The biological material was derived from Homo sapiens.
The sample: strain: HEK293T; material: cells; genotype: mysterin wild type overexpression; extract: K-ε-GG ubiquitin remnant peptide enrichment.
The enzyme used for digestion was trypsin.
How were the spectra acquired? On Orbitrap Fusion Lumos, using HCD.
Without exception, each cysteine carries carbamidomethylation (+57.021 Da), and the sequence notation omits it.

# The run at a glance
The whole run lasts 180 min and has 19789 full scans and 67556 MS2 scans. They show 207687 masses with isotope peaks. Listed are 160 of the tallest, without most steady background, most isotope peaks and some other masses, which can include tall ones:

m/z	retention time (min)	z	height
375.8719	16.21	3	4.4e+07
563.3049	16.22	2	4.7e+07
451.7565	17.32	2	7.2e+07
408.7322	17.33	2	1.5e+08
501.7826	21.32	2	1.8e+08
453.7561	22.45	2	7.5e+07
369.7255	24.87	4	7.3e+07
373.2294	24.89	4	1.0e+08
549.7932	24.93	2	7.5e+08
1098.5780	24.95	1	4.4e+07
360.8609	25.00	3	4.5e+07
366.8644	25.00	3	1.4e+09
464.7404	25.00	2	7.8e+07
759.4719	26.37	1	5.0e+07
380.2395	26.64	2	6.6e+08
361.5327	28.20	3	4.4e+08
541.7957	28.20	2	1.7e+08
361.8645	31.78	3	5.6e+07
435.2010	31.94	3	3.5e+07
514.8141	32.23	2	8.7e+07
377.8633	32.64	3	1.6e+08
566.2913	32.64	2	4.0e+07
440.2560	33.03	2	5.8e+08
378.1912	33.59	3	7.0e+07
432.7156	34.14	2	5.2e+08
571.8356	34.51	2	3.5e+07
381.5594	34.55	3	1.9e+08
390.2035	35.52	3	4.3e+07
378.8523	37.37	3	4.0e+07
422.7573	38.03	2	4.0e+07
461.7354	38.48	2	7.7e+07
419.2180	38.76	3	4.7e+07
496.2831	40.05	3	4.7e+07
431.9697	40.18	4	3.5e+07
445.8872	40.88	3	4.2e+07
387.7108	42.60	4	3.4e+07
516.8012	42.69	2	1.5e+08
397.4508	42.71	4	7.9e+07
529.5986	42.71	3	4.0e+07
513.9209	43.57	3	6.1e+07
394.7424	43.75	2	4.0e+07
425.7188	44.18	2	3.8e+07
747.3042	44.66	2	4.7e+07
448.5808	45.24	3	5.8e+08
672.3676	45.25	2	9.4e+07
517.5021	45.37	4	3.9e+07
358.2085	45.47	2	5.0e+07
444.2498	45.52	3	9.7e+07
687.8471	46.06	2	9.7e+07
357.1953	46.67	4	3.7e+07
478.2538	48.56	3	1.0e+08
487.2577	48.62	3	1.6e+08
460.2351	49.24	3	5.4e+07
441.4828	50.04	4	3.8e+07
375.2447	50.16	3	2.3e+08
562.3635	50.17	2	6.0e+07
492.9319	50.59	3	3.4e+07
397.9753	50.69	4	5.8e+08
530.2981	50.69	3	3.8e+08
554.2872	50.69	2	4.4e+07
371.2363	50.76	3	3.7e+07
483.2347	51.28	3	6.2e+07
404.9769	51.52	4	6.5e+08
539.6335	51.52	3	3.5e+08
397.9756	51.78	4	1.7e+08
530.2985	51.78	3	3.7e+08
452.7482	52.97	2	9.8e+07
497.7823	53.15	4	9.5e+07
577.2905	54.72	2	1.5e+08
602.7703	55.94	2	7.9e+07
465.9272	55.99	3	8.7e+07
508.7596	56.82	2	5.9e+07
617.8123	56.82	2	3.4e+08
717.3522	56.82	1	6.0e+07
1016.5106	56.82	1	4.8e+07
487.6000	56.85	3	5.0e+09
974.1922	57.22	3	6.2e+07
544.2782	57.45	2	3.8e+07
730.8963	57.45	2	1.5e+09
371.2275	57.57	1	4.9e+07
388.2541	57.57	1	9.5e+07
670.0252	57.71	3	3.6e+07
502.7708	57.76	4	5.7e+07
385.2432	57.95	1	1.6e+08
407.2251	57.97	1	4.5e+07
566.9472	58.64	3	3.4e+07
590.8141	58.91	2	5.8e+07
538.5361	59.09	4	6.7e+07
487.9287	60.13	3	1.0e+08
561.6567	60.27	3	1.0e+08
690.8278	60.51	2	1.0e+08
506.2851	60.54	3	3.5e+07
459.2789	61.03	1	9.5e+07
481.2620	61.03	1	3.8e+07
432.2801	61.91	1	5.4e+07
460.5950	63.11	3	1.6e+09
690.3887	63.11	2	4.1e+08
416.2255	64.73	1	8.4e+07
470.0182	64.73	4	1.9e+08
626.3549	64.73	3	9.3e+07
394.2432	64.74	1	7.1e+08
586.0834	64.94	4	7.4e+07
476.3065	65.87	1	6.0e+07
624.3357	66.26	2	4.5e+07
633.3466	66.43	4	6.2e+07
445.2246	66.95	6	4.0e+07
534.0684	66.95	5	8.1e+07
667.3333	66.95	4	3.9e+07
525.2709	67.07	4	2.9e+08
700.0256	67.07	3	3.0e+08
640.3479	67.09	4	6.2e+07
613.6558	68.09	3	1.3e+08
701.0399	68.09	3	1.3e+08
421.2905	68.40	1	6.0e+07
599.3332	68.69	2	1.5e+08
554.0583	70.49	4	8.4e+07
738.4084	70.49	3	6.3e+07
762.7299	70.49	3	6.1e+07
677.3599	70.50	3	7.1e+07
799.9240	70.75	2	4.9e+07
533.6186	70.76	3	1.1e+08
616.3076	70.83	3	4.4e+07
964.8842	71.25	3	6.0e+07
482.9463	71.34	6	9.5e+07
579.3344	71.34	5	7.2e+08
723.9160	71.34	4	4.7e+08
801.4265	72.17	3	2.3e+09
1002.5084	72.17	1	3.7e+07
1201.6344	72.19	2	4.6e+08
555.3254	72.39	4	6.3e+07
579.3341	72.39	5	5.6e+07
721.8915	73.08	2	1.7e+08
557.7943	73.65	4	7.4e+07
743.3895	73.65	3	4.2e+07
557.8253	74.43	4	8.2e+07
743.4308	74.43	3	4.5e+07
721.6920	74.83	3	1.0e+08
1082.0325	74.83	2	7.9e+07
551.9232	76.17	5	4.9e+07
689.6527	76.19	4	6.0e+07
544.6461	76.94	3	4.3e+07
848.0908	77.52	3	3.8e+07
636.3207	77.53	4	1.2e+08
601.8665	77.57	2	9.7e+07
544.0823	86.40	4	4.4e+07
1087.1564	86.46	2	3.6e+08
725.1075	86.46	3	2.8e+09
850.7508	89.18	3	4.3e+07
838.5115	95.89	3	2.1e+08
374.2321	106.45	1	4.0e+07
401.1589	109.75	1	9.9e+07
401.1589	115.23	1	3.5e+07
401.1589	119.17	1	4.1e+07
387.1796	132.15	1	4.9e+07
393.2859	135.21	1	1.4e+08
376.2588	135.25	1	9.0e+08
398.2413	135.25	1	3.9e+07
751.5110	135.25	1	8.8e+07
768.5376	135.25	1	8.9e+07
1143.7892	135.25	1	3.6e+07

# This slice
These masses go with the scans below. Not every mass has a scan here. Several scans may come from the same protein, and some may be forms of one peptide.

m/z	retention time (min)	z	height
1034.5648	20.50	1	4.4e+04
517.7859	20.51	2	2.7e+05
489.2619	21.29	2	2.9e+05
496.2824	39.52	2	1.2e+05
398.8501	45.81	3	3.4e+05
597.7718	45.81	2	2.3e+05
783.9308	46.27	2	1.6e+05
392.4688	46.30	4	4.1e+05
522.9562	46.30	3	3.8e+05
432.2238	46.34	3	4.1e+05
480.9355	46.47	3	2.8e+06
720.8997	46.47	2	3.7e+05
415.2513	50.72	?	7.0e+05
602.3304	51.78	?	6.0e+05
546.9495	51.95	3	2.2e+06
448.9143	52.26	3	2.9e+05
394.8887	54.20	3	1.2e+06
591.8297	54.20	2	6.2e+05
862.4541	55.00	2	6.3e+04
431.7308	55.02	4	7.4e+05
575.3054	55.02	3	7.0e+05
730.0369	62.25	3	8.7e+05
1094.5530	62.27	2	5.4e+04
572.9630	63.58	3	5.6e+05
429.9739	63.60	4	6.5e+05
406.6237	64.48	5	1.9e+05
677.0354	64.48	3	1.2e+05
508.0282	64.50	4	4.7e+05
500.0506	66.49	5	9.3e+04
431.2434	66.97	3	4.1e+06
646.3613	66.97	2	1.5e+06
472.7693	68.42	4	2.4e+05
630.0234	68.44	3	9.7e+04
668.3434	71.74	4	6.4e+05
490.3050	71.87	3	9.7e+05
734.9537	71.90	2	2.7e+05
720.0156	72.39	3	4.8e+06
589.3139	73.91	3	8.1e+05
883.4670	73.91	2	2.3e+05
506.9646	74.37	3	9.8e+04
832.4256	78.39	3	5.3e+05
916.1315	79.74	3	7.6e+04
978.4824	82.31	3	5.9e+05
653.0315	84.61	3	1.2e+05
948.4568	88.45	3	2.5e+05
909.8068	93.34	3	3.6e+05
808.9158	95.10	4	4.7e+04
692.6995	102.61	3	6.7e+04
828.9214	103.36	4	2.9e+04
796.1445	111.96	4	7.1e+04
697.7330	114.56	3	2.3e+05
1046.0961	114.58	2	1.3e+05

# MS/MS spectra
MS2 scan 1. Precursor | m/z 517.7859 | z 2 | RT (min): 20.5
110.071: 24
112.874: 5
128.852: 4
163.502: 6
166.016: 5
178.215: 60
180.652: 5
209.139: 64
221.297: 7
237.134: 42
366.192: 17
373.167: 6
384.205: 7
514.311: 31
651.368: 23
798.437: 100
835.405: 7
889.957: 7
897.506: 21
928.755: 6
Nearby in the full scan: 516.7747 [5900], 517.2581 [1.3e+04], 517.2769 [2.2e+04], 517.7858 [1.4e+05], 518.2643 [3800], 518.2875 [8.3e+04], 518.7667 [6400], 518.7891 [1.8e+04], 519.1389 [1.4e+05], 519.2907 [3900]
Explained peaks: y(3) +PK[+114.0429]R (514.311) | y(4) +H (651.368) | y(5) +F (798.437) | y(6) +V (897.506) | b(2) +HV (237.134) | b(3) +F (384.205) | b(3)-H2O (366.192) | a(2) (209.139) | immonium H (110.071)
Peptide call: HVFHPK[+114.0429]R 99%
Source protein: DNA-dependent protein kinase catalytic subunit (PRKDC, P78527)

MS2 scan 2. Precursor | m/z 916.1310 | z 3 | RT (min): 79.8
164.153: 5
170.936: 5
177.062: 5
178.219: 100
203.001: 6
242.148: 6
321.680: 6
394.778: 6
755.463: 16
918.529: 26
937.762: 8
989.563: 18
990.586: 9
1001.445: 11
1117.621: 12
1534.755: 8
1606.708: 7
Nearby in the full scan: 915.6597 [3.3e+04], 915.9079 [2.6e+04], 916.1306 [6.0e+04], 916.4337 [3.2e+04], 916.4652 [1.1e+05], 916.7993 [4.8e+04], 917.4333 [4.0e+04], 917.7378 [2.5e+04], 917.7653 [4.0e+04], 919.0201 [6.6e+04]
Explained peaks: y(7) (755.463) | y(8) +Y (918.529) | y(9) +A (989.563) | y(10) +Q (1117.621) | b(8) (1001.445)
Peptide call: K[+114.0429]EEENASVIDSAELQAYPALVVEK 60%
Source protein: DNA-dependent protein kinase catalytic subunit (PRKDC, P78527), if the peptide is right

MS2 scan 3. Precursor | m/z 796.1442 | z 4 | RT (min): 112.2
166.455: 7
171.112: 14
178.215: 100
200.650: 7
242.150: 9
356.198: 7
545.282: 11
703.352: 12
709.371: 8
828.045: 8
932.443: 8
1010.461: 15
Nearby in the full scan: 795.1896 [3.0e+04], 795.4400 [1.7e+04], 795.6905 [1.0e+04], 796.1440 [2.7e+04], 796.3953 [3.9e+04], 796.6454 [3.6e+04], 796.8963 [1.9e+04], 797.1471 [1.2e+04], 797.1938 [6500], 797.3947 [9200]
Explained peaks: y(6) (545.282) | y(8) +GT (703.352) | y(10) +CF (1010.461) | b(2) +AV (171.112) | b(3) +A (242.150)
Peptide call: AVAFFLESIAMHDIIAAEK[+114.0429]CFGTGAAGNR 60%
Source protein: DNA-dependent protein kinase catalytic subunit (PRKDC, P78527), if the peptide is right

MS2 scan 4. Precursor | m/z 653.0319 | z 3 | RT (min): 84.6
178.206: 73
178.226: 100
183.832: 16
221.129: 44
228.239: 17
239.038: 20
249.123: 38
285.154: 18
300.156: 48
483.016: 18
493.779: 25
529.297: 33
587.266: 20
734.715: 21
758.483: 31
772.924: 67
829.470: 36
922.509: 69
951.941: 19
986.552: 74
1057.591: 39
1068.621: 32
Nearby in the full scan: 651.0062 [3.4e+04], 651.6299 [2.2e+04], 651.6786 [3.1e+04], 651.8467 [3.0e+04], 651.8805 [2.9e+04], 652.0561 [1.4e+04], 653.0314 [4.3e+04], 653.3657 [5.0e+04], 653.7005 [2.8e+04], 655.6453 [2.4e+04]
Explained peaks: y(7) (758.483) | y(9) +FY (1068.621) | y(12)^2 +FSK[+114.0429] (772.924) | y(13)^2 +L (829.470) | y(15)^2 +GE (922.509) | b(3) +IGE (300.156)
Peptide call: IGELFSK[+114.0429]FYGELALKK 90%
Source protein: DNA-dependent protein kinase catalytic subunit (PRKDC, P78527)

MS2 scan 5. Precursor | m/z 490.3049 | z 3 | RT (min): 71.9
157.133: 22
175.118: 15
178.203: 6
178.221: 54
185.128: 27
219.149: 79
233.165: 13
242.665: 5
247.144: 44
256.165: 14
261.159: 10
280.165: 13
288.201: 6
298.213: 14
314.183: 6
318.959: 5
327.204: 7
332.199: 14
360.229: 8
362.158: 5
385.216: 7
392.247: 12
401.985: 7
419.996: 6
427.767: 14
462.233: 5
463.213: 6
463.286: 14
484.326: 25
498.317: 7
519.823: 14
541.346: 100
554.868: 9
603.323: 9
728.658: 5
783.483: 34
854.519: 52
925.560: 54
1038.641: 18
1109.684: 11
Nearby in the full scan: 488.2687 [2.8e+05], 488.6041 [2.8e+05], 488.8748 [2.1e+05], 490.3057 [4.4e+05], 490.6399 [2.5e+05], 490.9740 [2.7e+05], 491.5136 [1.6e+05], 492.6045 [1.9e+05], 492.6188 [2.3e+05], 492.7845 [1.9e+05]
Explained peaks: y(1) +R (175.118) | y(2) +L (288.201) | y(4) +PV (484.326) | y(4)^2 (242.665) | y(5) +G (541.346) | y(6) +K[+114.0429] (783.483) | y(6)^2 (392.247) | y(7) +A (854.519) | y(7)^2 (427.767) | y(8) +A (925.560) | y(8)^2 (463.286) | y(9) +L (1038.641) | y(9)^2 (519.823) | y(10) +A (1109.684) | b(2) +VF (247.144) | b(3) +L (360.229) | a(2) (219.149) | internal-LA-CO (157.133) | internal-LA (185.128) | internal-FL-CO (233.165) | internal-ALA (256.165) | internal-FL (261.159) | internal-LAL (298.213) | internal-AK[+114.0429] (314.183) | internal-ALAA (327.204) | internal-FLA (332.199)
Peptide call: VFLALAAK[+114.0429]GPVLR 99%
Source protein: DNA-dependent protein kinase catalytic subunit (PRKDC, P78527)

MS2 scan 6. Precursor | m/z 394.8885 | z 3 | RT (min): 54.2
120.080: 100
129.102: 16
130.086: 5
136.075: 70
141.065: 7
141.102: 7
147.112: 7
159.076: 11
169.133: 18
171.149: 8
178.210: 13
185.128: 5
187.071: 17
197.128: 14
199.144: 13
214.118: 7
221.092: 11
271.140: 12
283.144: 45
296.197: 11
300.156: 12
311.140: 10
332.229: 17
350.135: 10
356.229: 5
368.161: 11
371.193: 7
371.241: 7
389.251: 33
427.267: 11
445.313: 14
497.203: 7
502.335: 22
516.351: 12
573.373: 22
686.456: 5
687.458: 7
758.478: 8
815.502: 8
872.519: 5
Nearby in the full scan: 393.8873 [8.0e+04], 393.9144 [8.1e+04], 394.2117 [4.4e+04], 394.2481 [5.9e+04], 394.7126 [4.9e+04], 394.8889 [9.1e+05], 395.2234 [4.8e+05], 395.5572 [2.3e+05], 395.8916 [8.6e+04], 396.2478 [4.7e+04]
Explained peaks: y(1) +K (147.112) | y(2) +K[+114.0429] (389.251) | y(3) +L (502.335) | y(4) +A (573.373) | y(5) +L (686.456) | y(6) +E (815.502) | y(7) +G (872.519) | b(2) +FY (311.140) | b(3) +G (368.161) | b(4) +E (497.203) | y(1)-H2O (129.102) | y(1)-NH3 (130.086) | y(2)-H2O (371.241) | a(2) (283.144) | internal-GE-CO (159.076) | internal-LA (185.128) | internal-GE (187.071) | internal-YG (221.092) | internal-GEL (300.156) | internal-YGE (350.135) | internal-LK[+114.0429] (356.229) | internal-GELA (371.193) | internal-ALK[+114.0429] (427.267) | immonium F (120.080) | immonium Y (136.075)
Peptide call: FYGELALK[+114.0429]K 99%
Source protein: DNA-dependent protein kinase catalytic subunit (PRKDC, P78527)

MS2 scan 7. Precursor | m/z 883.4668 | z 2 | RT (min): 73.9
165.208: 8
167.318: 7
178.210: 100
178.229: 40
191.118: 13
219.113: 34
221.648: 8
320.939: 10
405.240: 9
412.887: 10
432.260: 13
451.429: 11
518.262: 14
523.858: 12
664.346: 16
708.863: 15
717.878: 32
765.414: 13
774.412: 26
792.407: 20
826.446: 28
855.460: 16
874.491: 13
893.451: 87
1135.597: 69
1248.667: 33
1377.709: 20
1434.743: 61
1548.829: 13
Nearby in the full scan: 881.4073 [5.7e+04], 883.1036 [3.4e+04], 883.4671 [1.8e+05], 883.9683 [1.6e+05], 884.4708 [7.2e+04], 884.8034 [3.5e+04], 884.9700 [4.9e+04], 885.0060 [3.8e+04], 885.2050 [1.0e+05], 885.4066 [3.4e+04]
Explained peaks: y(4) (432.260) | y(6) +MT (664.346) | y(7) +Q (792.407) | y(8) +T (893.451) | y(9) +K[+114.0429] (1135.597) | y(10) +L (1248.667) | y(11) +E (1377.709) | y(12) +G (1434.743) | y(12)^2 (717.878) | y(13)^2 +L (774.412) | b(2) +AF (219.113) | b(5) +LGE (518.262) | y(12)-H2O^2 (708.863) | y(13)-H2O^2 (765.414) | b(7)-H2O (855.460) | a(2) (191.118)
Peptide call: AFLGELK[+114.0429]TQMTSAVR 99%
Source protein: DNA-dependent protein kinase catalytic subunit (PRKDC, P78527)

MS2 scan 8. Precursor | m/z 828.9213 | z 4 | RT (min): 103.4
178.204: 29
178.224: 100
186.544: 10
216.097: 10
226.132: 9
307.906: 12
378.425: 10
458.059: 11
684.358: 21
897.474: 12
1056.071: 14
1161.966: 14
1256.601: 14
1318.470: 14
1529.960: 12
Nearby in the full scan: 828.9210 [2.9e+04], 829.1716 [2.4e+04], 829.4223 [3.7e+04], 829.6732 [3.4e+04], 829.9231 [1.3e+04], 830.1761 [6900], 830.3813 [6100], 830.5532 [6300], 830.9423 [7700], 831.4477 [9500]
Explained peaks: y(6) (684.358) | y(8) +NV (897.474) | b(2) +SQ (216.097) | b(22)-H2O^2 (1256.601)
Peptide call: SQGCSEQVLTVLK[+114.0429]TVSLLDENNVSSYLSK 60%
Source protein: DNA-dependent protein kinase catalytic subunit (PRKDC, P78527), if the peptide is right

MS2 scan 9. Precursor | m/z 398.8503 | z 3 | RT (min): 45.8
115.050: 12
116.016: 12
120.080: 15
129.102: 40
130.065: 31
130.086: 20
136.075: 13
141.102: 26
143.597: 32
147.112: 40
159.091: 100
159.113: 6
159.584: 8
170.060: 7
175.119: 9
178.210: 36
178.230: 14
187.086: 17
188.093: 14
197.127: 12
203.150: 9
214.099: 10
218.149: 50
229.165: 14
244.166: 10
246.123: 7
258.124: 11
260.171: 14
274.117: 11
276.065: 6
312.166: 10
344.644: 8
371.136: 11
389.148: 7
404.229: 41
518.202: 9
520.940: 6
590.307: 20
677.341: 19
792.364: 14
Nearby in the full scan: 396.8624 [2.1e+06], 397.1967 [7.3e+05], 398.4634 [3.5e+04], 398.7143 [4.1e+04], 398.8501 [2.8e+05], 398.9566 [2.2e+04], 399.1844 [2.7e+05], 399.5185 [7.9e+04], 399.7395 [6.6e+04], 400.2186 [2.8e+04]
Explained peaks: y(1) +K (147.112) | y(2) +A (218.149) | y(3) +W (404.229) | y(4) +W (590.307) | y(5) +S (677.341) | y(6) +D (792.364) | b(3) +K[+114.0429]CD (518.202) | y(1)-H2O (129.102) | y(1)-NH3 (130.086) | internal-SW-CO (246.123) | internal-WA (258.124) | internal-SW (274.117) | internal-CD (276.065) | internal-DSW-H2O (371.136) | internal-DSW (389.148) | immonium W (159.091)
Peptide call: K[+114.0429]CDSWWAK 99%
Source protein: DNA-dependent protein kinase catalytic subunit (PRKDC, P78527)

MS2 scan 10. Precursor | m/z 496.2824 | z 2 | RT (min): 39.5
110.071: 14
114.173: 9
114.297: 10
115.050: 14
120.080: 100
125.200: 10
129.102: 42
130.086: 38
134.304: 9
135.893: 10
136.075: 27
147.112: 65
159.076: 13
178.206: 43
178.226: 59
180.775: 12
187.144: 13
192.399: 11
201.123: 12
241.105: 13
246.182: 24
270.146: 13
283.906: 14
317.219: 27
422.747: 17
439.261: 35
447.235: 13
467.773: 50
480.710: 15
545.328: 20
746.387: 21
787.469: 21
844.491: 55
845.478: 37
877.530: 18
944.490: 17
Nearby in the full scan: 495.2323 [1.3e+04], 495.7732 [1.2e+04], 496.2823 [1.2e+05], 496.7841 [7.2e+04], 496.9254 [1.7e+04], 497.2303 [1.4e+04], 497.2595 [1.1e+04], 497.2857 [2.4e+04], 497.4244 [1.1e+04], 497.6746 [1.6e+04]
Explained peaks: y(1) +K (147.112) | y(2) +V (246.182) | y(3) +A (317.219) | y(5) +EV (545.328) | y(6) +K[+114.0429] (787.469) | y(7) +G (844.491) | y(7)^2 (422.747) | b(3) +FGK[+114.0429] (447.235) | b(6) +EVA (746.387) | y(1)-H2O (129.102) | y(1)-NH3 (130.086) | immonium F (120.080)
Peptide call: FGK[+114.0429]EVAVK 99%
Source protein: DNA-dependent protein kinase catalytic subunit (PRKDC, P78527)

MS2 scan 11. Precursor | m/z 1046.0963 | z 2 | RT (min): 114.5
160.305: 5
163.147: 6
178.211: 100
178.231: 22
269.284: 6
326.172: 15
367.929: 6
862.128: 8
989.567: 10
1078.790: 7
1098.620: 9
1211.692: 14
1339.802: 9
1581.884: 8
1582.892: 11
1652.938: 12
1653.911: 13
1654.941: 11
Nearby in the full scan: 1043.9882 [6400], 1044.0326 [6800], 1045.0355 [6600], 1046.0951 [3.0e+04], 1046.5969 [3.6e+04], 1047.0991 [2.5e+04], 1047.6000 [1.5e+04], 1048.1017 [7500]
Explained peaks: y(10) (1098.620) | y(11) +L (1211.692) | y(13) +K[+114.0429]Q (1581.884) | y(14) +A (1652.938) | b(3) +DPI (326.172) | y(13) iso1 (1582.892)
Peptide call: DPIIAK[+114.0429]QLFSSLFSGILK 90%
Source protein: DNA-dependent protein kinase catalytic subunit (PRKDC, P78527)

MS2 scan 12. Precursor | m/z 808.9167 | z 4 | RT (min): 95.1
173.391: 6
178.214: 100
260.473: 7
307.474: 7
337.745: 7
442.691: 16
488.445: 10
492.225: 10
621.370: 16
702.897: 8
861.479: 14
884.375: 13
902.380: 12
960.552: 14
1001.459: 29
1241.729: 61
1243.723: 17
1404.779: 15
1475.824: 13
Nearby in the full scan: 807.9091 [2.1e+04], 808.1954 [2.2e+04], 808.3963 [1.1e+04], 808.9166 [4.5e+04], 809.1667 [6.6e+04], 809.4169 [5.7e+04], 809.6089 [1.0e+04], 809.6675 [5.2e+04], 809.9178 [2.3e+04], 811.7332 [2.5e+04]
Explained peaks: y(6) (861.479) | y(7) +V (960.552) | y(10) +PAL (1241.729) | y(10)^2 (621.370) | y(11) +Y (1404.779) | y(11)^2 (702.897) | y(12) +A (1475.824) | b(7) (902.380) | b(8) +V (1001.459) | b(7)-H2O (884.375) | b(7)-H2O^2 (442.691) | b(8)-H2O^2 (492.225)
Peptide call: K[+114.0429]EEENASVIDSAELQAYPALVVEK[+114.0429]MLK 35%
Source protein: DNA-dependent protein kinase catalytic subunit (PRKDC, P78527), if the peptide is right

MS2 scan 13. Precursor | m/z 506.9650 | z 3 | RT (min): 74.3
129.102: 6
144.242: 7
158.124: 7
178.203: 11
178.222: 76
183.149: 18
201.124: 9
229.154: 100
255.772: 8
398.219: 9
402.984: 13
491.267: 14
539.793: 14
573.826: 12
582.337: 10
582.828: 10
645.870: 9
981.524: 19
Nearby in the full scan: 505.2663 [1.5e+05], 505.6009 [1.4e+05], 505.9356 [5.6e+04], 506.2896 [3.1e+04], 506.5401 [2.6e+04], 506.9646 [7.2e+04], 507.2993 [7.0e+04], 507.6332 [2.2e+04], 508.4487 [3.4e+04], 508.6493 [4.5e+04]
Explained peaks: y(2) +PL (229.154) | b(3) +FLH (398.219) | b(8) (981.524) | b(8)^2 (491.267) | b(9)^2 +P (539.793) | b(11)^2 +IV (645.870)
Peptide call: FLHGK[+114.0429]LGNPIVPL 80%
Source protein: DNA-dependent protein kinase catalytic subunit (PRKDC, P78527), if the peptide is right

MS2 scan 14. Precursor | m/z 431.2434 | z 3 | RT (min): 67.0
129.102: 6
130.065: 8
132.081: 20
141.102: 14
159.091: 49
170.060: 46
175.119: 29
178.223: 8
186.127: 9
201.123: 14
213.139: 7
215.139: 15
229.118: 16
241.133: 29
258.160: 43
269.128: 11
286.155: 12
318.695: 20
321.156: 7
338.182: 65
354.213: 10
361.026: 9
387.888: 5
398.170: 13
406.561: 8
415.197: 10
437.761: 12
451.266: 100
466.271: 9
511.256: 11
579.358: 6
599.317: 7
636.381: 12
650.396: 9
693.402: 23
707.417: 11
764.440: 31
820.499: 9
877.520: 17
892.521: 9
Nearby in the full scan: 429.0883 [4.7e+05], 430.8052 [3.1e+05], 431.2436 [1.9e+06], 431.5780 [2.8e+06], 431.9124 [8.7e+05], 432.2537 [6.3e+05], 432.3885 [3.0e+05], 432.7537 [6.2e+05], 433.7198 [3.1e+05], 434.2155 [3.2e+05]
Explained peaks: y(1) +R (175.119) | y(2) +Y (338.182) | y(3) +L (451.266) | y(4) +K[+114.0429] (693.402) | y(5) +A (764.440) | y(6) +L (877.520) | b(2) +WV (286.155) | b(3) +E (415.197) | b(5) +LA (599.317) | y(2)-NH3 (321.156) | a(2) (258.160) | internal-VE-CO (201.123) | internal-VE (229.118) | immonium W (159.091)
Peptide call: WVELAK[+114.0429]LYR 99%
Source protein: DNA-dependent protein kinase catalytic subunit (PRKDC, P78527)

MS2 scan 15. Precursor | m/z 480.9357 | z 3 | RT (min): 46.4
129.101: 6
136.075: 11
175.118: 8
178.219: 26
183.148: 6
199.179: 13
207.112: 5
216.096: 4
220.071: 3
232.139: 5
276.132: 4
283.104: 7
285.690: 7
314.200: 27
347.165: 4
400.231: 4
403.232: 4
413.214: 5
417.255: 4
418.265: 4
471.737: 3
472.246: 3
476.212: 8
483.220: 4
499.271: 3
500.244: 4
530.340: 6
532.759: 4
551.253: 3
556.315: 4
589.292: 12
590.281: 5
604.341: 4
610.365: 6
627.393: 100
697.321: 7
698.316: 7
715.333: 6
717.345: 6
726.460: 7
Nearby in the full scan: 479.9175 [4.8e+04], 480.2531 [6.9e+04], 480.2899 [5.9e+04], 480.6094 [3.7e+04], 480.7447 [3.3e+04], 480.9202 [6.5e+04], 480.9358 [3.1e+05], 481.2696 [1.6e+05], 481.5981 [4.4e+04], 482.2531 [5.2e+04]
Explained peaks: y(1) +R (175.118) | y(2) +K[+114.0429] (417.255) | y(3) +L (530.340) | y(4) +P (627.393) | y(4)^2 (314.200) | y(5) +V (726.460) | b(4) (413.214) | b(5) +S (500.244) | b(7) +SQ (715.333) | y(2)-NH3 (400.231) | y(4)-NH3 (610.365) | b(3)-NH3 (283.104) | b(5)-NH3 (483.220) | b(7)-H2O (697.321) | internal-SQ (216.096)
Peptide call: QGNLSSQVPLK[+114.0429]R 99%
Source protein: DNA-dependent protein kinase catalytic subunit (PRKDC, P78527)

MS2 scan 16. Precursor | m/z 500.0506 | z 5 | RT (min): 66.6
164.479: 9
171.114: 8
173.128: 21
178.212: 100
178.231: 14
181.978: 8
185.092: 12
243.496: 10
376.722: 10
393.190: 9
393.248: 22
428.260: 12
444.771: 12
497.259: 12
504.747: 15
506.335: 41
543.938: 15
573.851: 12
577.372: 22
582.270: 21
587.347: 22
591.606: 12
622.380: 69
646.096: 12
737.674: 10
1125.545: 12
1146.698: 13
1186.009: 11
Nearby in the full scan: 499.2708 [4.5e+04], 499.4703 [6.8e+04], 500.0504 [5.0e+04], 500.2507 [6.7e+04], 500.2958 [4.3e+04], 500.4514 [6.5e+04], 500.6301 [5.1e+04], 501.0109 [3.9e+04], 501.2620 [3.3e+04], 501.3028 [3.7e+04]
Explained peaks: y(3) +FVK (393.248) | y(4) +L (506.335) | y(5) +A (577.372) | b(8)^2 (504.747) | b(14)^3 (591.606) | a(2) (173.128)
Peptide call: SLK[+114.0429]HSPEDPEKYSCFALFVK 70%; else SLKHSPEDPEK[+114.0429]YSCFALFVK 20%
Positional isomers that this scan does not fully resolve.
Source protein: DNA-dependent protein kinase catalytic subunit (PRKDC, P78527)

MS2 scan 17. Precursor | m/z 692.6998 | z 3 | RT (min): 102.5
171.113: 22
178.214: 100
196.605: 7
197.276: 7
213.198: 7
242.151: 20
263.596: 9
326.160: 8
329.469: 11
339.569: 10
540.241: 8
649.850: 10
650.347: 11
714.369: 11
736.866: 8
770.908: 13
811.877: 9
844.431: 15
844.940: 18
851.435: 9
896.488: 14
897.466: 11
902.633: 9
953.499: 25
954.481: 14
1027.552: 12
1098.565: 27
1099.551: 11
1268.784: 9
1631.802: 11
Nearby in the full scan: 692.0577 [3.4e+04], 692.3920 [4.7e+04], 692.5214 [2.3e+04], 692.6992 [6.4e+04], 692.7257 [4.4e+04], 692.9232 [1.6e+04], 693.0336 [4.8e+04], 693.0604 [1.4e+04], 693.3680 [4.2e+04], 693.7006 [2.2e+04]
Explained peaks: y(8) (896.488) | y(10) +AM (1098.565) | y(12)^2 +SI (649.850) | y(13)^2 +E (714.369) | y(14)^2 +L (770.908) | y(17)^2 +AFF (953.499) | b(2) +AV (171.113) | b(3) +A (242.151) | y(12)^2 iso1 (650.347)
Peptide call: AVAFFLESIAMHDIIAAEK 90%
Source protein: DNA-dependent protein kinase catalytic subunit (PRKDC, P78527)

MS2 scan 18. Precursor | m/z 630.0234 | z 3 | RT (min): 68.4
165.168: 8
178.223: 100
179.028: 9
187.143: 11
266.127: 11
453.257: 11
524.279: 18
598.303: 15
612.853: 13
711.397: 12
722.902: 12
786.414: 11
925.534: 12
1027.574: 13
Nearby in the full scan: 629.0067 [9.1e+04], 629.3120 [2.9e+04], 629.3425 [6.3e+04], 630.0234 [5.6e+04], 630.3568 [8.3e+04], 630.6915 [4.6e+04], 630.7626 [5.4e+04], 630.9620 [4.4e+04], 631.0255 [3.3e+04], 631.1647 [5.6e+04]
Explained peaks: y(4) (598.303) | y(5) +L (711.397) | y(7) +TI (925.534) | b(2) +HQ (266.127) | b(9)-NH3^2 (524.279)
Peptide call: HQGLK[+114.0429]LATTILQHWK 90%
Source protein: DNA-dependent protein kinase catalytic subunit (PRKDC, P78527)

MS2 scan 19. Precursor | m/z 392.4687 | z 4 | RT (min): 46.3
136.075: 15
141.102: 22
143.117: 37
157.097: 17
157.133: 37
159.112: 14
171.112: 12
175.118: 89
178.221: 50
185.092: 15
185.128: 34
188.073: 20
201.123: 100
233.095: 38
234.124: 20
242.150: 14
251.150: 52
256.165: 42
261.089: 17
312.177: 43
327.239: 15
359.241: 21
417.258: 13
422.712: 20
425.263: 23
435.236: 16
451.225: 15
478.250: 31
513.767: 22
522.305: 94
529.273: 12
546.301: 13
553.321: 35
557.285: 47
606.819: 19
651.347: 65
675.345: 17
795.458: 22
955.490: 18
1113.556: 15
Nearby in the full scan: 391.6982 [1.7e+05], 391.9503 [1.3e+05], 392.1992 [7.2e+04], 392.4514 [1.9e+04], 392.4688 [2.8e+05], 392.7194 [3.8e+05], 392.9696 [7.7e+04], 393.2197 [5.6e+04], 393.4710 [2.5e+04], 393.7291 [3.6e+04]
Explained peaks: y(1) +R (175.118) | y(2) +H (312.177) | y(3) +L (425.263) | y(4) +Q (553.321) | y(5) +K[+114.0429] (795.458) | y(6) +C (955.490) | y(6)^2 (478.250) | y(7)^2 +A (513.767) | y(8) +S (1113.556) | y(8)^2 (557.285) | y(9)^2 +V (606.819) | b(2) +LA (185.128) | b(3) +A (256.165) | a(2) (157.133) | internal-AAV (242.150)
Peptide call: LAAVVSACK[+114.0429]QLHR 99%
Source protein: DNA-dependent protein kinase catalytic subunit (PRKDC, P78527)

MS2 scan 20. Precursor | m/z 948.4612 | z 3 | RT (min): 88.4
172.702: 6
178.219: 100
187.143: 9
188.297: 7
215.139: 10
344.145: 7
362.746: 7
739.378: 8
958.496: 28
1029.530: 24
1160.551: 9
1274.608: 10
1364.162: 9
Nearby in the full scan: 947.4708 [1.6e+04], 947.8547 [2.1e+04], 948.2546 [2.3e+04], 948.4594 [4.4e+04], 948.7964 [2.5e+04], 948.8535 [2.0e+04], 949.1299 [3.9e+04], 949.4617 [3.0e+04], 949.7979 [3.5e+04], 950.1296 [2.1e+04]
Explained peaks: y(8) (958.496) | y(9) +A (1029.530) | y(10) +M (1160.551) | y(11) +N (1274.608) | b(2) +TL (215.139) | a(2) (187.143)
Peptide call: TLIK[+114.0429]LCYDAFTENMAGENQLLER 60%
Source protein: DNA-dependent protein kinase catalytic subunit (PRKDC, P78527), if the peptide is right

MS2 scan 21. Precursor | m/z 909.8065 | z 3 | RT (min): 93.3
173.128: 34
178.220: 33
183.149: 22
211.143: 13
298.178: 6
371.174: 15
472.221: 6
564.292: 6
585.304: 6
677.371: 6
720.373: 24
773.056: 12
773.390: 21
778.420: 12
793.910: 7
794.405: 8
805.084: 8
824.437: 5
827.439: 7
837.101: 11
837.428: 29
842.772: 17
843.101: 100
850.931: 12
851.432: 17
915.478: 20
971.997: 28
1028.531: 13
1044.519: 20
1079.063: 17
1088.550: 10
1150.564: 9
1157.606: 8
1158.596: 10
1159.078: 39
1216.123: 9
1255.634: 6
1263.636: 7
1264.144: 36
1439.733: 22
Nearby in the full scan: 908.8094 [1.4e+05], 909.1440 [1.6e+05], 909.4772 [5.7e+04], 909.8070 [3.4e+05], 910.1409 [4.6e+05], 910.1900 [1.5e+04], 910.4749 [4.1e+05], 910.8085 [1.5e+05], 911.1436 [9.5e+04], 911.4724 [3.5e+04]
Explained peaks: y(9) (1028.531) | b(15)^2 (793.910) | b(18)^2 +LDQ (971.997) | b(15)^2 iso1 (794.405)
Peptide call: SKLDQGGVIQDFINALDQLSNPELL 55%
Source protein: DNA-dependent protein kinase catalytic subunit (PRKDC, P78527), if the peptide is right

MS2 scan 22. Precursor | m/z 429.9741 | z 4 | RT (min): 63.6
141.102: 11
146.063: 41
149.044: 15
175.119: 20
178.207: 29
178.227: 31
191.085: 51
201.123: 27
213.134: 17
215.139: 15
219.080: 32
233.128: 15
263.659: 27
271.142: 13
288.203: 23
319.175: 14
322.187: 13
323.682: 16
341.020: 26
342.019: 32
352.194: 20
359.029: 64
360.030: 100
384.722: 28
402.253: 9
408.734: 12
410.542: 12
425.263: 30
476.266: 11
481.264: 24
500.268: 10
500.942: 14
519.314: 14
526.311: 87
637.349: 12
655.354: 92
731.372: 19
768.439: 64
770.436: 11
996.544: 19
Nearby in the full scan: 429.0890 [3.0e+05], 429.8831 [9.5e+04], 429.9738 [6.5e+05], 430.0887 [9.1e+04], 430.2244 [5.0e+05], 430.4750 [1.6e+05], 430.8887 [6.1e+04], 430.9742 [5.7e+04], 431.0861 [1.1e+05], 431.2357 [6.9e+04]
Explained peaks: y(1) +R (175.119) | y(2) +L (288.203) | y(3) +H (425.263) | y(3)^2 (213.134) | y(4) +T (526.311) | y(4)^2 (263.659) | y(5) +E (655.354) | y(6) +L (768.439) | y(6)^2 (384.722) | y(8) +DI (996.544) | y(11)^3 +PYK[+114.0429] (500.268) | b(2) +MS (219.080) | y(5)-H2O (637.349) | y(5)-H2O^2 (319.175) | a(2) (191.085) | internal-PYK[+114.0429]DI (731.372)
Peptide call: MSPYK[+114.0429]DILETHLR 99%
Source protein: DNA-dependent protein kinase catalytic subunit (PRKDC, P78527)

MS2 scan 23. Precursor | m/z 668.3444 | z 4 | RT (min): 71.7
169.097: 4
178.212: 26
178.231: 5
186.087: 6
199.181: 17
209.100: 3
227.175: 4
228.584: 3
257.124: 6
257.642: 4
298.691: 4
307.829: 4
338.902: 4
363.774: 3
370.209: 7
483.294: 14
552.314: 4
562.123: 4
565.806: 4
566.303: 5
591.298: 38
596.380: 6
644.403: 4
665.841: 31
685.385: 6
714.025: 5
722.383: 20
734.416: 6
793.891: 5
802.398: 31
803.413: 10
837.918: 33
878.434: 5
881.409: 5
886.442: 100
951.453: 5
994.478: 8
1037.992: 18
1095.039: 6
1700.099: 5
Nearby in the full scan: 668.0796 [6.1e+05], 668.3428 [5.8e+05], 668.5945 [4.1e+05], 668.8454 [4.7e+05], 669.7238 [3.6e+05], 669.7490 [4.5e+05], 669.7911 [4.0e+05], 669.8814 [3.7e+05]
Explained peaks: y(4) (644.403) | y(8)^2 (565.806) | y(10)^2 +AE (665.841) | y(11)^2 +L (722.383) | y(12)^2 +C (802.398) | y(13)^2 +A (837.918) | y(14)^2 +P (886.442) | y(14)^3 (591.298) | y(16)^2 +SE (994.478) | y(17)^2 +S (1037.992) | b(2) +II (227.175) | b(5) +ANA (483.294) | b(6) +L (596.380) | y(12)-NH3^2 (793.891) | a(2) (199.181) | internal-PA (169.097) | internal-AN (186.087) | internal-ANA (257.124) | internal-IANA (370.209) | y(8)^2 iso1 (566.303)
Peptide call: IIANALSSEPACLAEIEEDK[+114.0429]ARR 99%
Source protein: DNA-dependent protein kinase catalytic subunit (PRKDC, P78527)

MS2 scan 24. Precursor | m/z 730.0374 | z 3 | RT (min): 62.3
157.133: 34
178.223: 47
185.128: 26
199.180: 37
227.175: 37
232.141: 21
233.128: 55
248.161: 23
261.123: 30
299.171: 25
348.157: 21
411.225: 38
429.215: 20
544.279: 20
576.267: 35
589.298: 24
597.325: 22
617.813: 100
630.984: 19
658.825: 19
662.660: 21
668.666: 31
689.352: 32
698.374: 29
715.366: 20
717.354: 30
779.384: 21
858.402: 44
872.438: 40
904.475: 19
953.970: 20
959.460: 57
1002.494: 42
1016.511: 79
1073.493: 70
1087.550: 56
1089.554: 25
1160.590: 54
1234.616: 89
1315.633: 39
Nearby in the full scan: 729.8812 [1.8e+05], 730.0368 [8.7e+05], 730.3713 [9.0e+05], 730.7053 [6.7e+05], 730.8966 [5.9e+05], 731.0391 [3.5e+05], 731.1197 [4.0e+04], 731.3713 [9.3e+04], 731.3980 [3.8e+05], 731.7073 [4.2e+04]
Explained peaks: y(2) +TK (248.161) | y(3) +Y (411.225) | y(5) +SV (597.325) | y(5)^2 (299.171) | y(6) +T (698.374) | y(7) +C (858.402) | y(8) +T (959.460) | y(9) +N (1073.493) | y(10) +K[+114.0429] (1315.633) | y(12)^2 +EI (779.384) | y(14)^2 +SV (872.438) | y(15)^2 +Y (953.970) | y(16)^2 +P (1002.494) | y(16)^3 (668.666) | b(2) +IA (185.128) | a(2) (157.133) | internal-PYS (348.157) | internal-PYSVE (576.267) | internal-PYSVEI (689.352)
Peptide call: IAPYSVEIK[+114.0429]NTCTSVYTK 99%
Source protein: DNA-dependent protein kinase catalytic subunit (PRKDC, P78527)

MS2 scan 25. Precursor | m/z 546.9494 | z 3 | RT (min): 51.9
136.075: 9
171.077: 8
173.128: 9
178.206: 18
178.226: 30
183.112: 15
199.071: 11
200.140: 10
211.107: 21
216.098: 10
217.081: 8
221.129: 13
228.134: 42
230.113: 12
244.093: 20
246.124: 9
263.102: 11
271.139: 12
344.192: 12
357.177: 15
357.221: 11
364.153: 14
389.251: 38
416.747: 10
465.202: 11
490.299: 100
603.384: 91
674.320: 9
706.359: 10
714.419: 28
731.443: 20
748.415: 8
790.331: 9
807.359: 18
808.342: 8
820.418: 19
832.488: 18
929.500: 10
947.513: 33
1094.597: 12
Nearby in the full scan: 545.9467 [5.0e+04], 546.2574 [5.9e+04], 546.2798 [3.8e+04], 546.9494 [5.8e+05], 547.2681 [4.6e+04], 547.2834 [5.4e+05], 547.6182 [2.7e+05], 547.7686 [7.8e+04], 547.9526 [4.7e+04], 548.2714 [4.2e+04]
Explained peaks: y(2) +K[+114.0429]K (389.251) | y(3) +T (490.299) | y(4) +I (603.384) | y(5) +Q (731.443) | y(6) +T (832.488) | y(6)^2 (416.747) | y(7) +D (947.513) | y(8) +F (1094.597) | y(11)^2 +EST (706.359) | b(2) +LN (228.134) | b(3) +E (357.177) | b(7) (807.359) | y(5)-NH3 (714.419) | y(5)-H2O^2 (357.221) | y(7)-H2O (929.500) | b(2)-NH3 (211.107) | b(6)-H2O (674.320) | b(7)-NH3 (790.331) | a(2) (200.140) | internal-ES-H2O (199.071) | internal-NE-CO (216.098) | internal-ES (217.081) | internal-TQ (230.113) | internal-NE (244.093) | internal-FD (263.102) | internal-TK[+114.0429] (344.192) | internal-TFD (364.153) | internal-ESTF (465.202)
Peptide call: LNESTFDTQITK[+114.0429]K 60%; else LNESTFDTQITKK[+114.0429] 40%
Positional isomers that this scan does not fully resolve.
Source protein: DNA-dependent protein kinase catalytic subunit (PRKDC, P78527)

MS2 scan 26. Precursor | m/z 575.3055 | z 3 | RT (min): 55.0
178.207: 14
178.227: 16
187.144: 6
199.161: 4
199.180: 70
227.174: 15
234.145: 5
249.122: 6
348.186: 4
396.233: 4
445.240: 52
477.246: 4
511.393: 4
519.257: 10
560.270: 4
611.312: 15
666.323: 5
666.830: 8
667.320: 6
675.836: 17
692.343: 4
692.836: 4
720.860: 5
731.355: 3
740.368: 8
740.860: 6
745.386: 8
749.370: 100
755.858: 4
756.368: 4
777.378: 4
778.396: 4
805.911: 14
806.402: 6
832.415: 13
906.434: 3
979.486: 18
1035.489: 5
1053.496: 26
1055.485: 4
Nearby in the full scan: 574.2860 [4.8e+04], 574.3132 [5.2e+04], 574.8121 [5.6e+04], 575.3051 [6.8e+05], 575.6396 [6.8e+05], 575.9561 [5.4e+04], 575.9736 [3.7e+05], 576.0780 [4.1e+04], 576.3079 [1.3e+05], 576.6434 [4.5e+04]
Explained peaks: y(2) +SK (234.145) | y(3) +N (348.186) | y(4) +P (445.240) | y(5) +D (560.270) | y(7) +GK (745.386) | y(8) +S (832.415) | y(9) +F (979.486) | y(10)^2 +K[+114.0429] (611.312) | y(11)^2 +E (675.836) | y(12)^2 +F (749.370) | y(13)^2 +I (805.911) | b(2) +LI (227.174) | y(11)-H2O^2 (666.830) | y(11)-NH3^2 (667.320) | y(12)-H2O^2 (740.368) | y(12)-NH3^2 (740.860) | a(2) (199.180) | internal-K[+114.0429]FS (477.246) | internal-FEK[+114.0429] (519.257) | internal-FEK[+114.0429]F (666.323)
Peptide call: LIFEK[+114.0429]FSGKDPNSK 99%
Source protein: DNA-dependent protein kinase catalytic subunit (PRKDC, P78527)

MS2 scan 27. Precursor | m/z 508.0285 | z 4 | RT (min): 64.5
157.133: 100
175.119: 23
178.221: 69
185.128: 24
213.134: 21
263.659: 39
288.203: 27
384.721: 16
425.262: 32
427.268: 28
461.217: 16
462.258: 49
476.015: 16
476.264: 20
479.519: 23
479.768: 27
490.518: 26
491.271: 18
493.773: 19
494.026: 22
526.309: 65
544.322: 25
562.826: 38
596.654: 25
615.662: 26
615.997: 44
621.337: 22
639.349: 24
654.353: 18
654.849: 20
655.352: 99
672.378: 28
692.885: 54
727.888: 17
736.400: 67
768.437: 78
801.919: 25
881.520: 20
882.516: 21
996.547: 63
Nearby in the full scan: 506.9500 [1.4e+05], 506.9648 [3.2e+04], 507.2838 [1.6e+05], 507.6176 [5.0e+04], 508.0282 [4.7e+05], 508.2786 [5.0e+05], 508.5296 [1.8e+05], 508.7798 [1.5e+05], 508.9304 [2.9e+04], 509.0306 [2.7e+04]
Against scan 22, this peptide measures about 312.22 Da heavier. Recurring here: that scan's y(3), y(3)^2, y(4), y(4)^2, y(5), y(6), y(6)^2 and y(8).
Explained peaks: y(1) +R (175.119) | y(2) +L (288.203) | y(3) +H (425.262) | y(3)^2 (213.134) | y(4) +T (526.309) | y(4)^2 (263.659) | y(5) +E (655.352) | y(6) +L (768.437) | y(6)^2 (384.721) | y(7) +I (881.520) | y(8) +D (996.547) | y(9)^2 +K (562.826) | y(11)^2 +PY (692.885) | y(11)^3 (462.258) | y(12)^2 +S (736.400) | y(12)^3 (491.271) | y(13)^2 +M (801.919) | y(14)^3 +K[+114.0429] (615.662) | b(2) +AL (185.128) | b(3) +K[+114.0429] (427.268) | y(12)-NH3^2 (727.888) | a(2) (157.133) | internal-K[+114.0429]MS (461.217) | y(14)^3 iso1 (615.997) | y(7) iso1 (882.516)
Peptide call: ALK[+114.0429]MSPYKDILETHLR 99%
Source protein: DNA-dependent protein kinase catalytic subunit (PRKDC, P78527)

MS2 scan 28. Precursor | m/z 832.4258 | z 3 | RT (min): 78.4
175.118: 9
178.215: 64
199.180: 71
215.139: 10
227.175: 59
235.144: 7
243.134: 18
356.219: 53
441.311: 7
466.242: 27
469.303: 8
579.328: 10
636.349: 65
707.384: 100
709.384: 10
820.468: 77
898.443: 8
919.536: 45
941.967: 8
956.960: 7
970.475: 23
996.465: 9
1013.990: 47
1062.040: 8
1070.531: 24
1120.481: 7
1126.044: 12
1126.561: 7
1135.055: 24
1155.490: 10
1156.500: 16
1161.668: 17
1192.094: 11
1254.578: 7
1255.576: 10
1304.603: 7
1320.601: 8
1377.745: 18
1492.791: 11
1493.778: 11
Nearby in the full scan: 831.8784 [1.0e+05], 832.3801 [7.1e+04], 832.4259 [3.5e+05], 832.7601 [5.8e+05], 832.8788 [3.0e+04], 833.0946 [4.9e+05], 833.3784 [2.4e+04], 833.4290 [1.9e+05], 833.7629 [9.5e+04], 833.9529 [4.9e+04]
Explained peaks: y(1) +R (175.118) | y(3) +YQ (466.242) | y(4) +L (579.328) | y(5) +G (636.349) | y(6) +A (707.384) | y(7) +I (820.468) | y(8) +V (919.536) | y(9) +K[+114.0429] (1161.668) | y(11) +SE (1377.745) | y(12) +D (1492.791) | y(15)^2 +SSE (898.443) | y(16)^2 +S (941.967) | y(17)^2 +G (970.475) | y(18)^2 +S (1013.990) | y(19)^2 +L (1070.531) | y(20)^2 +E (1135.055) | b(2) +IL (227.175) | b(3) +E (356.219) | b(4) +L (469.303) | y(20)-H2O^2 (1126.044) | a(2) (199.180) | a(4) (441.311) | internal-LE-CO (215.139) | internal-LE (243.134)
Peptide call: ILELSGSSSEDSEK[+114.0429]VIAGLYQR 99%
Source protein: DNA-dependent protein kinase catalytic subunit (PRKDC, P78527)

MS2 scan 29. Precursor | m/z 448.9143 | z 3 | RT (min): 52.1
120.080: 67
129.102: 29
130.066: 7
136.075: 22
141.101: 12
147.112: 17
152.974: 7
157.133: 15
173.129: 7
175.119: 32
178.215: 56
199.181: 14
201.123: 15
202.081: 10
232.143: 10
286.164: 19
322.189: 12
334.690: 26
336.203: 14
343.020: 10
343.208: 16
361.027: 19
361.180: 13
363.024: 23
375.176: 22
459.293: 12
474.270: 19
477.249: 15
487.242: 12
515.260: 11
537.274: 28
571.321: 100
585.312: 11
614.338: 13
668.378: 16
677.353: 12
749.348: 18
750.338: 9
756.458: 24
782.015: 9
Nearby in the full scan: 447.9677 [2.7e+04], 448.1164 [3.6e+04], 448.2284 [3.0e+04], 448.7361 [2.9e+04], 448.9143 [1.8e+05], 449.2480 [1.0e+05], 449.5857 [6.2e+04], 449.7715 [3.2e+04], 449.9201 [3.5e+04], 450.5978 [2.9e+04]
Explained peaks: y(1) +R (175.119) | y(3) +AD (361.180) | y(4) +L (474.270) | y(5) +P (571.321) | y(5)^2 (286.164) | y(6) +P (668.378) | y(6)^2 (334.690) | b(2) +VT (201.123) | b(5) +K[+114.0429]SF (677.353) | a(2) (173.129) | internal-K[+114.0429]SF (477.249) | immonium F (120.080)
Peptide call: VTK[+114.0429]SFPPLADR 99%
Source protein: DNA-dependent protein kinase catalytic subunit (PRKDC, P78527)

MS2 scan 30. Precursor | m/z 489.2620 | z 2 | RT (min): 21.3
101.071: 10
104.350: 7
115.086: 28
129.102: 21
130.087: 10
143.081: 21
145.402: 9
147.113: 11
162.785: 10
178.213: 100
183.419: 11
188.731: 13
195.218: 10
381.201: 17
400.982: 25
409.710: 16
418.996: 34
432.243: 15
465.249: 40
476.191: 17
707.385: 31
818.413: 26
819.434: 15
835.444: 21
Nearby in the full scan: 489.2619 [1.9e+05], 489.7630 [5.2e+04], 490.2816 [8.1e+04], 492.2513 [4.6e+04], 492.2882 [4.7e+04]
Explained peaks: y(1) +K (147.113) | y(4) +GFN (465.249) | y(5) +K[+114.0429] (707.385) | y(6) +Q (835.444) | b(2) +AA (143.081) | y(1)-H2O (129.102) | y(1)-NH3 (130.087) | y(6)-NH3 (818.413) | y(6)-NH3^2 (409.710) | a(2) (115.086) | immonium Q (101.071)
Peptide call: AAQK[+114.0429]GFNK 99%
Source protein: DNA-dependent protein kinase catalytic subunit (PRKDC, P78527)

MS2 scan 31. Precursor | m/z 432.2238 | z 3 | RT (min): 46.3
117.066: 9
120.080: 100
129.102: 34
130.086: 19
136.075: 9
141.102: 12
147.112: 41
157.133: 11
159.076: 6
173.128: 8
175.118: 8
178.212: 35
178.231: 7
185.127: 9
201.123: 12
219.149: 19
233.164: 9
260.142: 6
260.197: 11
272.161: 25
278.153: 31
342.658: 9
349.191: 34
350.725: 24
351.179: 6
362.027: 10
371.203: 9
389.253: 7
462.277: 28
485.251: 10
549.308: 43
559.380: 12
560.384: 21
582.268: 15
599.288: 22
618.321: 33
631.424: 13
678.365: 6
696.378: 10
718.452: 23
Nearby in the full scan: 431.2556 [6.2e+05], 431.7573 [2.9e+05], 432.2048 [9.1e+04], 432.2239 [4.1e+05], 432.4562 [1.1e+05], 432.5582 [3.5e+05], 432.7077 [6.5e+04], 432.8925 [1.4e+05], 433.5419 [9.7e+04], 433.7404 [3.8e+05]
Explained peaks: y(1) +K (147.112) | y(2) +M (278.153) | y(3) +A (349.191) | y(4) +L (462.277) | y(5) +S (549.308) | y(6) +F (696.378) | b(2) +K[+114.0429]Q (371.203) | b(3) +N (485.251) | b(4) +N (599.288) | y(1)-H2O (129.102) | y(1)-NH3 (130.086) | y(2)-H2O (260.142) | y(6)-H2O (678.365) | b(4)-NH3 (582.268) | internal-LA-CO (157.133) | internal-SL-CO (173.128) | internal-LA (185.127) | internal-SL (201.123) | internal-SLA (272.161) | immonium F (120.080)
Peptide call: K[+114.0429]QNNFSLAMK 99%
Source protein: DNA-dependent protein kinase catalytic subunit (PRKDC, P78527)

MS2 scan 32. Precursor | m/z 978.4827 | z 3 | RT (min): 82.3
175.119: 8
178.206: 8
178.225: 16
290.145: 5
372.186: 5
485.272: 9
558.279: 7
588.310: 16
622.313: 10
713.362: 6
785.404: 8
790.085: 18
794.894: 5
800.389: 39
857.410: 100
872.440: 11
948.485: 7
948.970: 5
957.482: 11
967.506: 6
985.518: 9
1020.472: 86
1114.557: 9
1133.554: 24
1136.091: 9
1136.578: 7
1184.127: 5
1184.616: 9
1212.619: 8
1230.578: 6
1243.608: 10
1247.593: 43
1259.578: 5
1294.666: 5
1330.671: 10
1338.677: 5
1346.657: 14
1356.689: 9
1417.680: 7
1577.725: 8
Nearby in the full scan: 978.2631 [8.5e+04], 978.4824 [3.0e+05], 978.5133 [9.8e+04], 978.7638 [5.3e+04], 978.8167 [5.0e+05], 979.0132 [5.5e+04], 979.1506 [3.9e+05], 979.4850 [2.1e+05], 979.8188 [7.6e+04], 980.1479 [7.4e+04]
Explained peaks: y(1) +R (175.119) | y(2) +D (290.145) | y(5) +AQV (588.310) | y(7) +PD (800.389) | y(8) +G (857.410) | y(9) +Y (1020.472) | y(10) +L (1133.554) | y(11) +N (1247.593) | y(12) +V (1346.657) | y(13) +A (1417.680) | y(14) +C (1577.725) | b(2) +EK[+114.0429] (372.186) | b(3) +I (485.272) | b(6) +TAQ (785.404) | b(7) +S (872.440) | b(8) +I (985.518) | b(9) +E (1114.557) | b(10) +E (1243.608) | b(10)^2 (622.313) | b(11) +L (1356.689) | b(16)^2 (957.482) | y(10)-H2O^2 (558.279) | y(11)-NH3 (1230.578) | b(8)-H2O (967.506) | b(11)-H2O (1338.677) | b(16)-H2O^2 (948.485) | b(16)-NH3^2 (948.970)
Peptide call: EK[+114.0429]ITAQSIEELCAVNLYGPDAQVDR 99%
Source protein: DNA-dependent protein kinase catalytic subunit (PRKDC, P78527)

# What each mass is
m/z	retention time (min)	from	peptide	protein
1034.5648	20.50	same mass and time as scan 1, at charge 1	HVFHPK[+114.0429]R	PRKDC
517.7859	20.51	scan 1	HVFHPK[+114.0429]R	PRKDC
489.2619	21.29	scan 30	AAQK[+114.0429]GFNK	PRKDC
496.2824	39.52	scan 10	FGK[+114.0429]EVAVK	PRKDC
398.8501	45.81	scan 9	K[+114.0429]CDSWWAK	PRKDC
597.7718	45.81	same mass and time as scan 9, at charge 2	K[+114.0429]CDSWWAK	PRKDC
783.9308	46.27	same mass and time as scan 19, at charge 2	LAAVVSACK[+114.0429]QLHR	PRKDC
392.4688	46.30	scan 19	LAAVVSACK[+114.0429]QLHR	PRKDC
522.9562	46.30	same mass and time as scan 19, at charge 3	LAAVVSACK[+114.0429]QLHR	PRKDC
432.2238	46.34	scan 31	K[+114.0429]QNNFSLAMK	PRKDC
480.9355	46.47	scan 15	QGNLSSQVPLK[+114.0429]R	PRKDC
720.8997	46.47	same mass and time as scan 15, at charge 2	QGNLSSQVPLK[+114.0429]R	PRKDC
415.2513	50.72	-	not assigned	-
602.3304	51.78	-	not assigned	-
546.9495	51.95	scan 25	LNESTFDTQITK[+114.0429]K (site uncertain)	PRKDC
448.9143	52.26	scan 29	VTK[+114.0429]SFPPLADR	PRKDC
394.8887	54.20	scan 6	FYGELALK[+114.0429]K	PRKDC
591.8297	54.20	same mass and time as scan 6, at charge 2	FYGELALK[+114.0429]K	PRKDC
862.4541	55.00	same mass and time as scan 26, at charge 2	LIFEK[+114.0429]FSGKDPNSK	PRKDC
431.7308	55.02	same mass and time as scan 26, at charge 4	LIFEK[+114.0429]FSGKDPNSK	PRKDC
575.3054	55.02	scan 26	LIFEK[+114.0429]FSGKDPNSK	PRKDC
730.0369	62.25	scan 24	IAPYSVEIK[+114.0429]NTCTSVYTK	PRKDC
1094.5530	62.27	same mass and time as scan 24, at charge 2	IAPYSVEIK[+114.0429]NTCTSVYTK	PRKDC
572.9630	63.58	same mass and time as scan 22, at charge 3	MSPYK[+114.0429]DILETHLR	PRKDC
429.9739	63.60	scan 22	MSPYK[+114.0429]DILETHLR	PRKDC
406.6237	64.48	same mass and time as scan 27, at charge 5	ALK[+114.0429]MSPYKDILETHLR	PRKDC
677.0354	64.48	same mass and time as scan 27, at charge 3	ALK[+114.0429]MSPYKDILETHLR	PRKDC
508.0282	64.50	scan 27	ALK[+114.0429]MSPYKDILETHLR	PRKDC
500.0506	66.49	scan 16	SLK[+114.0429]HSPEDPEKYSCFALFVK (site uncertain)	PRKDC
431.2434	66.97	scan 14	WVELAK[+114.0429]LYR	PRKDC
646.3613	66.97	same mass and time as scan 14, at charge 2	WVELAK[+114.0429]LYR	PRKDC
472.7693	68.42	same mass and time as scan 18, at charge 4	HQGLK[+114.0429]LATTILQHWK	PRKDC
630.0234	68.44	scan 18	HQGLK[+114.0429]LATTILQHWK	PRKDC
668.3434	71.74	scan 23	IIANALSSEPACLAEIEEDK[+114.0429]ARR	PRKDC
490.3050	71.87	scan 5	VFLALAAK[+114.0429]GPVLR	PRKDC
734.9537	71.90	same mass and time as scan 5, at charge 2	VFLALAAK[+114.0429]GPVLR	PRKDC
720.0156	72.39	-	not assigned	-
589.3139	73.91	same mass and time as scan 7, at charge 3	AFLGELK[+114.0429]TQMTSAVR	PRKDC
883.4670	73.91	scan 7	AFLGELK[+114.0429]TQMTSAVR	PRKDC
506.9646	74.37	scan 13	FLHGK[+114.0429]LGNPIVPL (uncertain)	PRKDC, if the peptide is right
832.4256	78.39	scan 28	ILELSGSSSEDSEK[+114.0429]VIAGLYQR	PRKDC
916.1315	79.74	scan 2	K[+114.0429]EEENASVIDSAELQAYPALVVEK (uncertain)	PRKDC, if the peptide is right
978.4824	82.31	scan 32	EK[+114.0429]ITAQSIEELCAVNLYGPDAQVDR	PRKDC
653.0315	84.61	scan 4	IGELFSK[+114.0429]FYGELALKK	PRKDC
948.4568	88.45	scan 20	TLIK[+114.0429]LCYDAFTENMAGENQLLER (uncertain)	PRKDC, if the peptide is right
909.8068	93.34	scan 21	SKLDQGGVIQDFINALDQLSNPELL (uncertain)	PRKDC, if the peptide is right
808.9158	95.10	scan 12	K[+114.0429]EEENASVIDSAELQAYPALVVEK[+114.0429]MLK (only a guess)	PRKDC, if the peptide is right
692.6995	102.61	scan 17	AVAFFLESIAMHDIIAAEK	PRKDC
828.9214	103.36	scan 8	SQGCSEQVLTVLK[+114.0429]TVSLLDENNVSSYLSK (uncertain)	PRKDC, if the peptide is right
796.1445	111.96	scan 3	AVAFFLESIAMHDIIAAEK[+114.0429]CFGTGAAGNR (uncertain)	PRKDC, if the peptide is right
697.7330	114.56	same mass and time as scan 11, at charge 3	DPIIAK[+114.0429]QLFSSLFSGILK	PRKDC
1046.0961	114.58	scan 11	DPIIAK[+114.0429]QLFSSLFSGILK	PRKDC

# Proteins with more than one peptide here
- Scans 1, 4, 5, 6, 7, 9, 10, 11, 14, 15, 16, 17, 18, 19, 22, 23, 24, 25, 26, 27, 28, 29, 30, 31 and 32: 25 peptides of DNA-dependent protein kinase catalytic subunit (PRKDC, P78527). These scans cover residues 100-117, 149-164, 199-213, 464-476, 690-717, 821-828, 1293-1311, 1405-1445, 1448-1460, 1613-1635, 1858-1870, 2222-2228, 2255-2268, 2367-2377, 2801-2818, 2923-2931, 3148-3159, 3248-3257 and 3336-3380 of its 4128 residues. Scans 2, 3, 8, 12, 13, 20 and 21 may belong here too.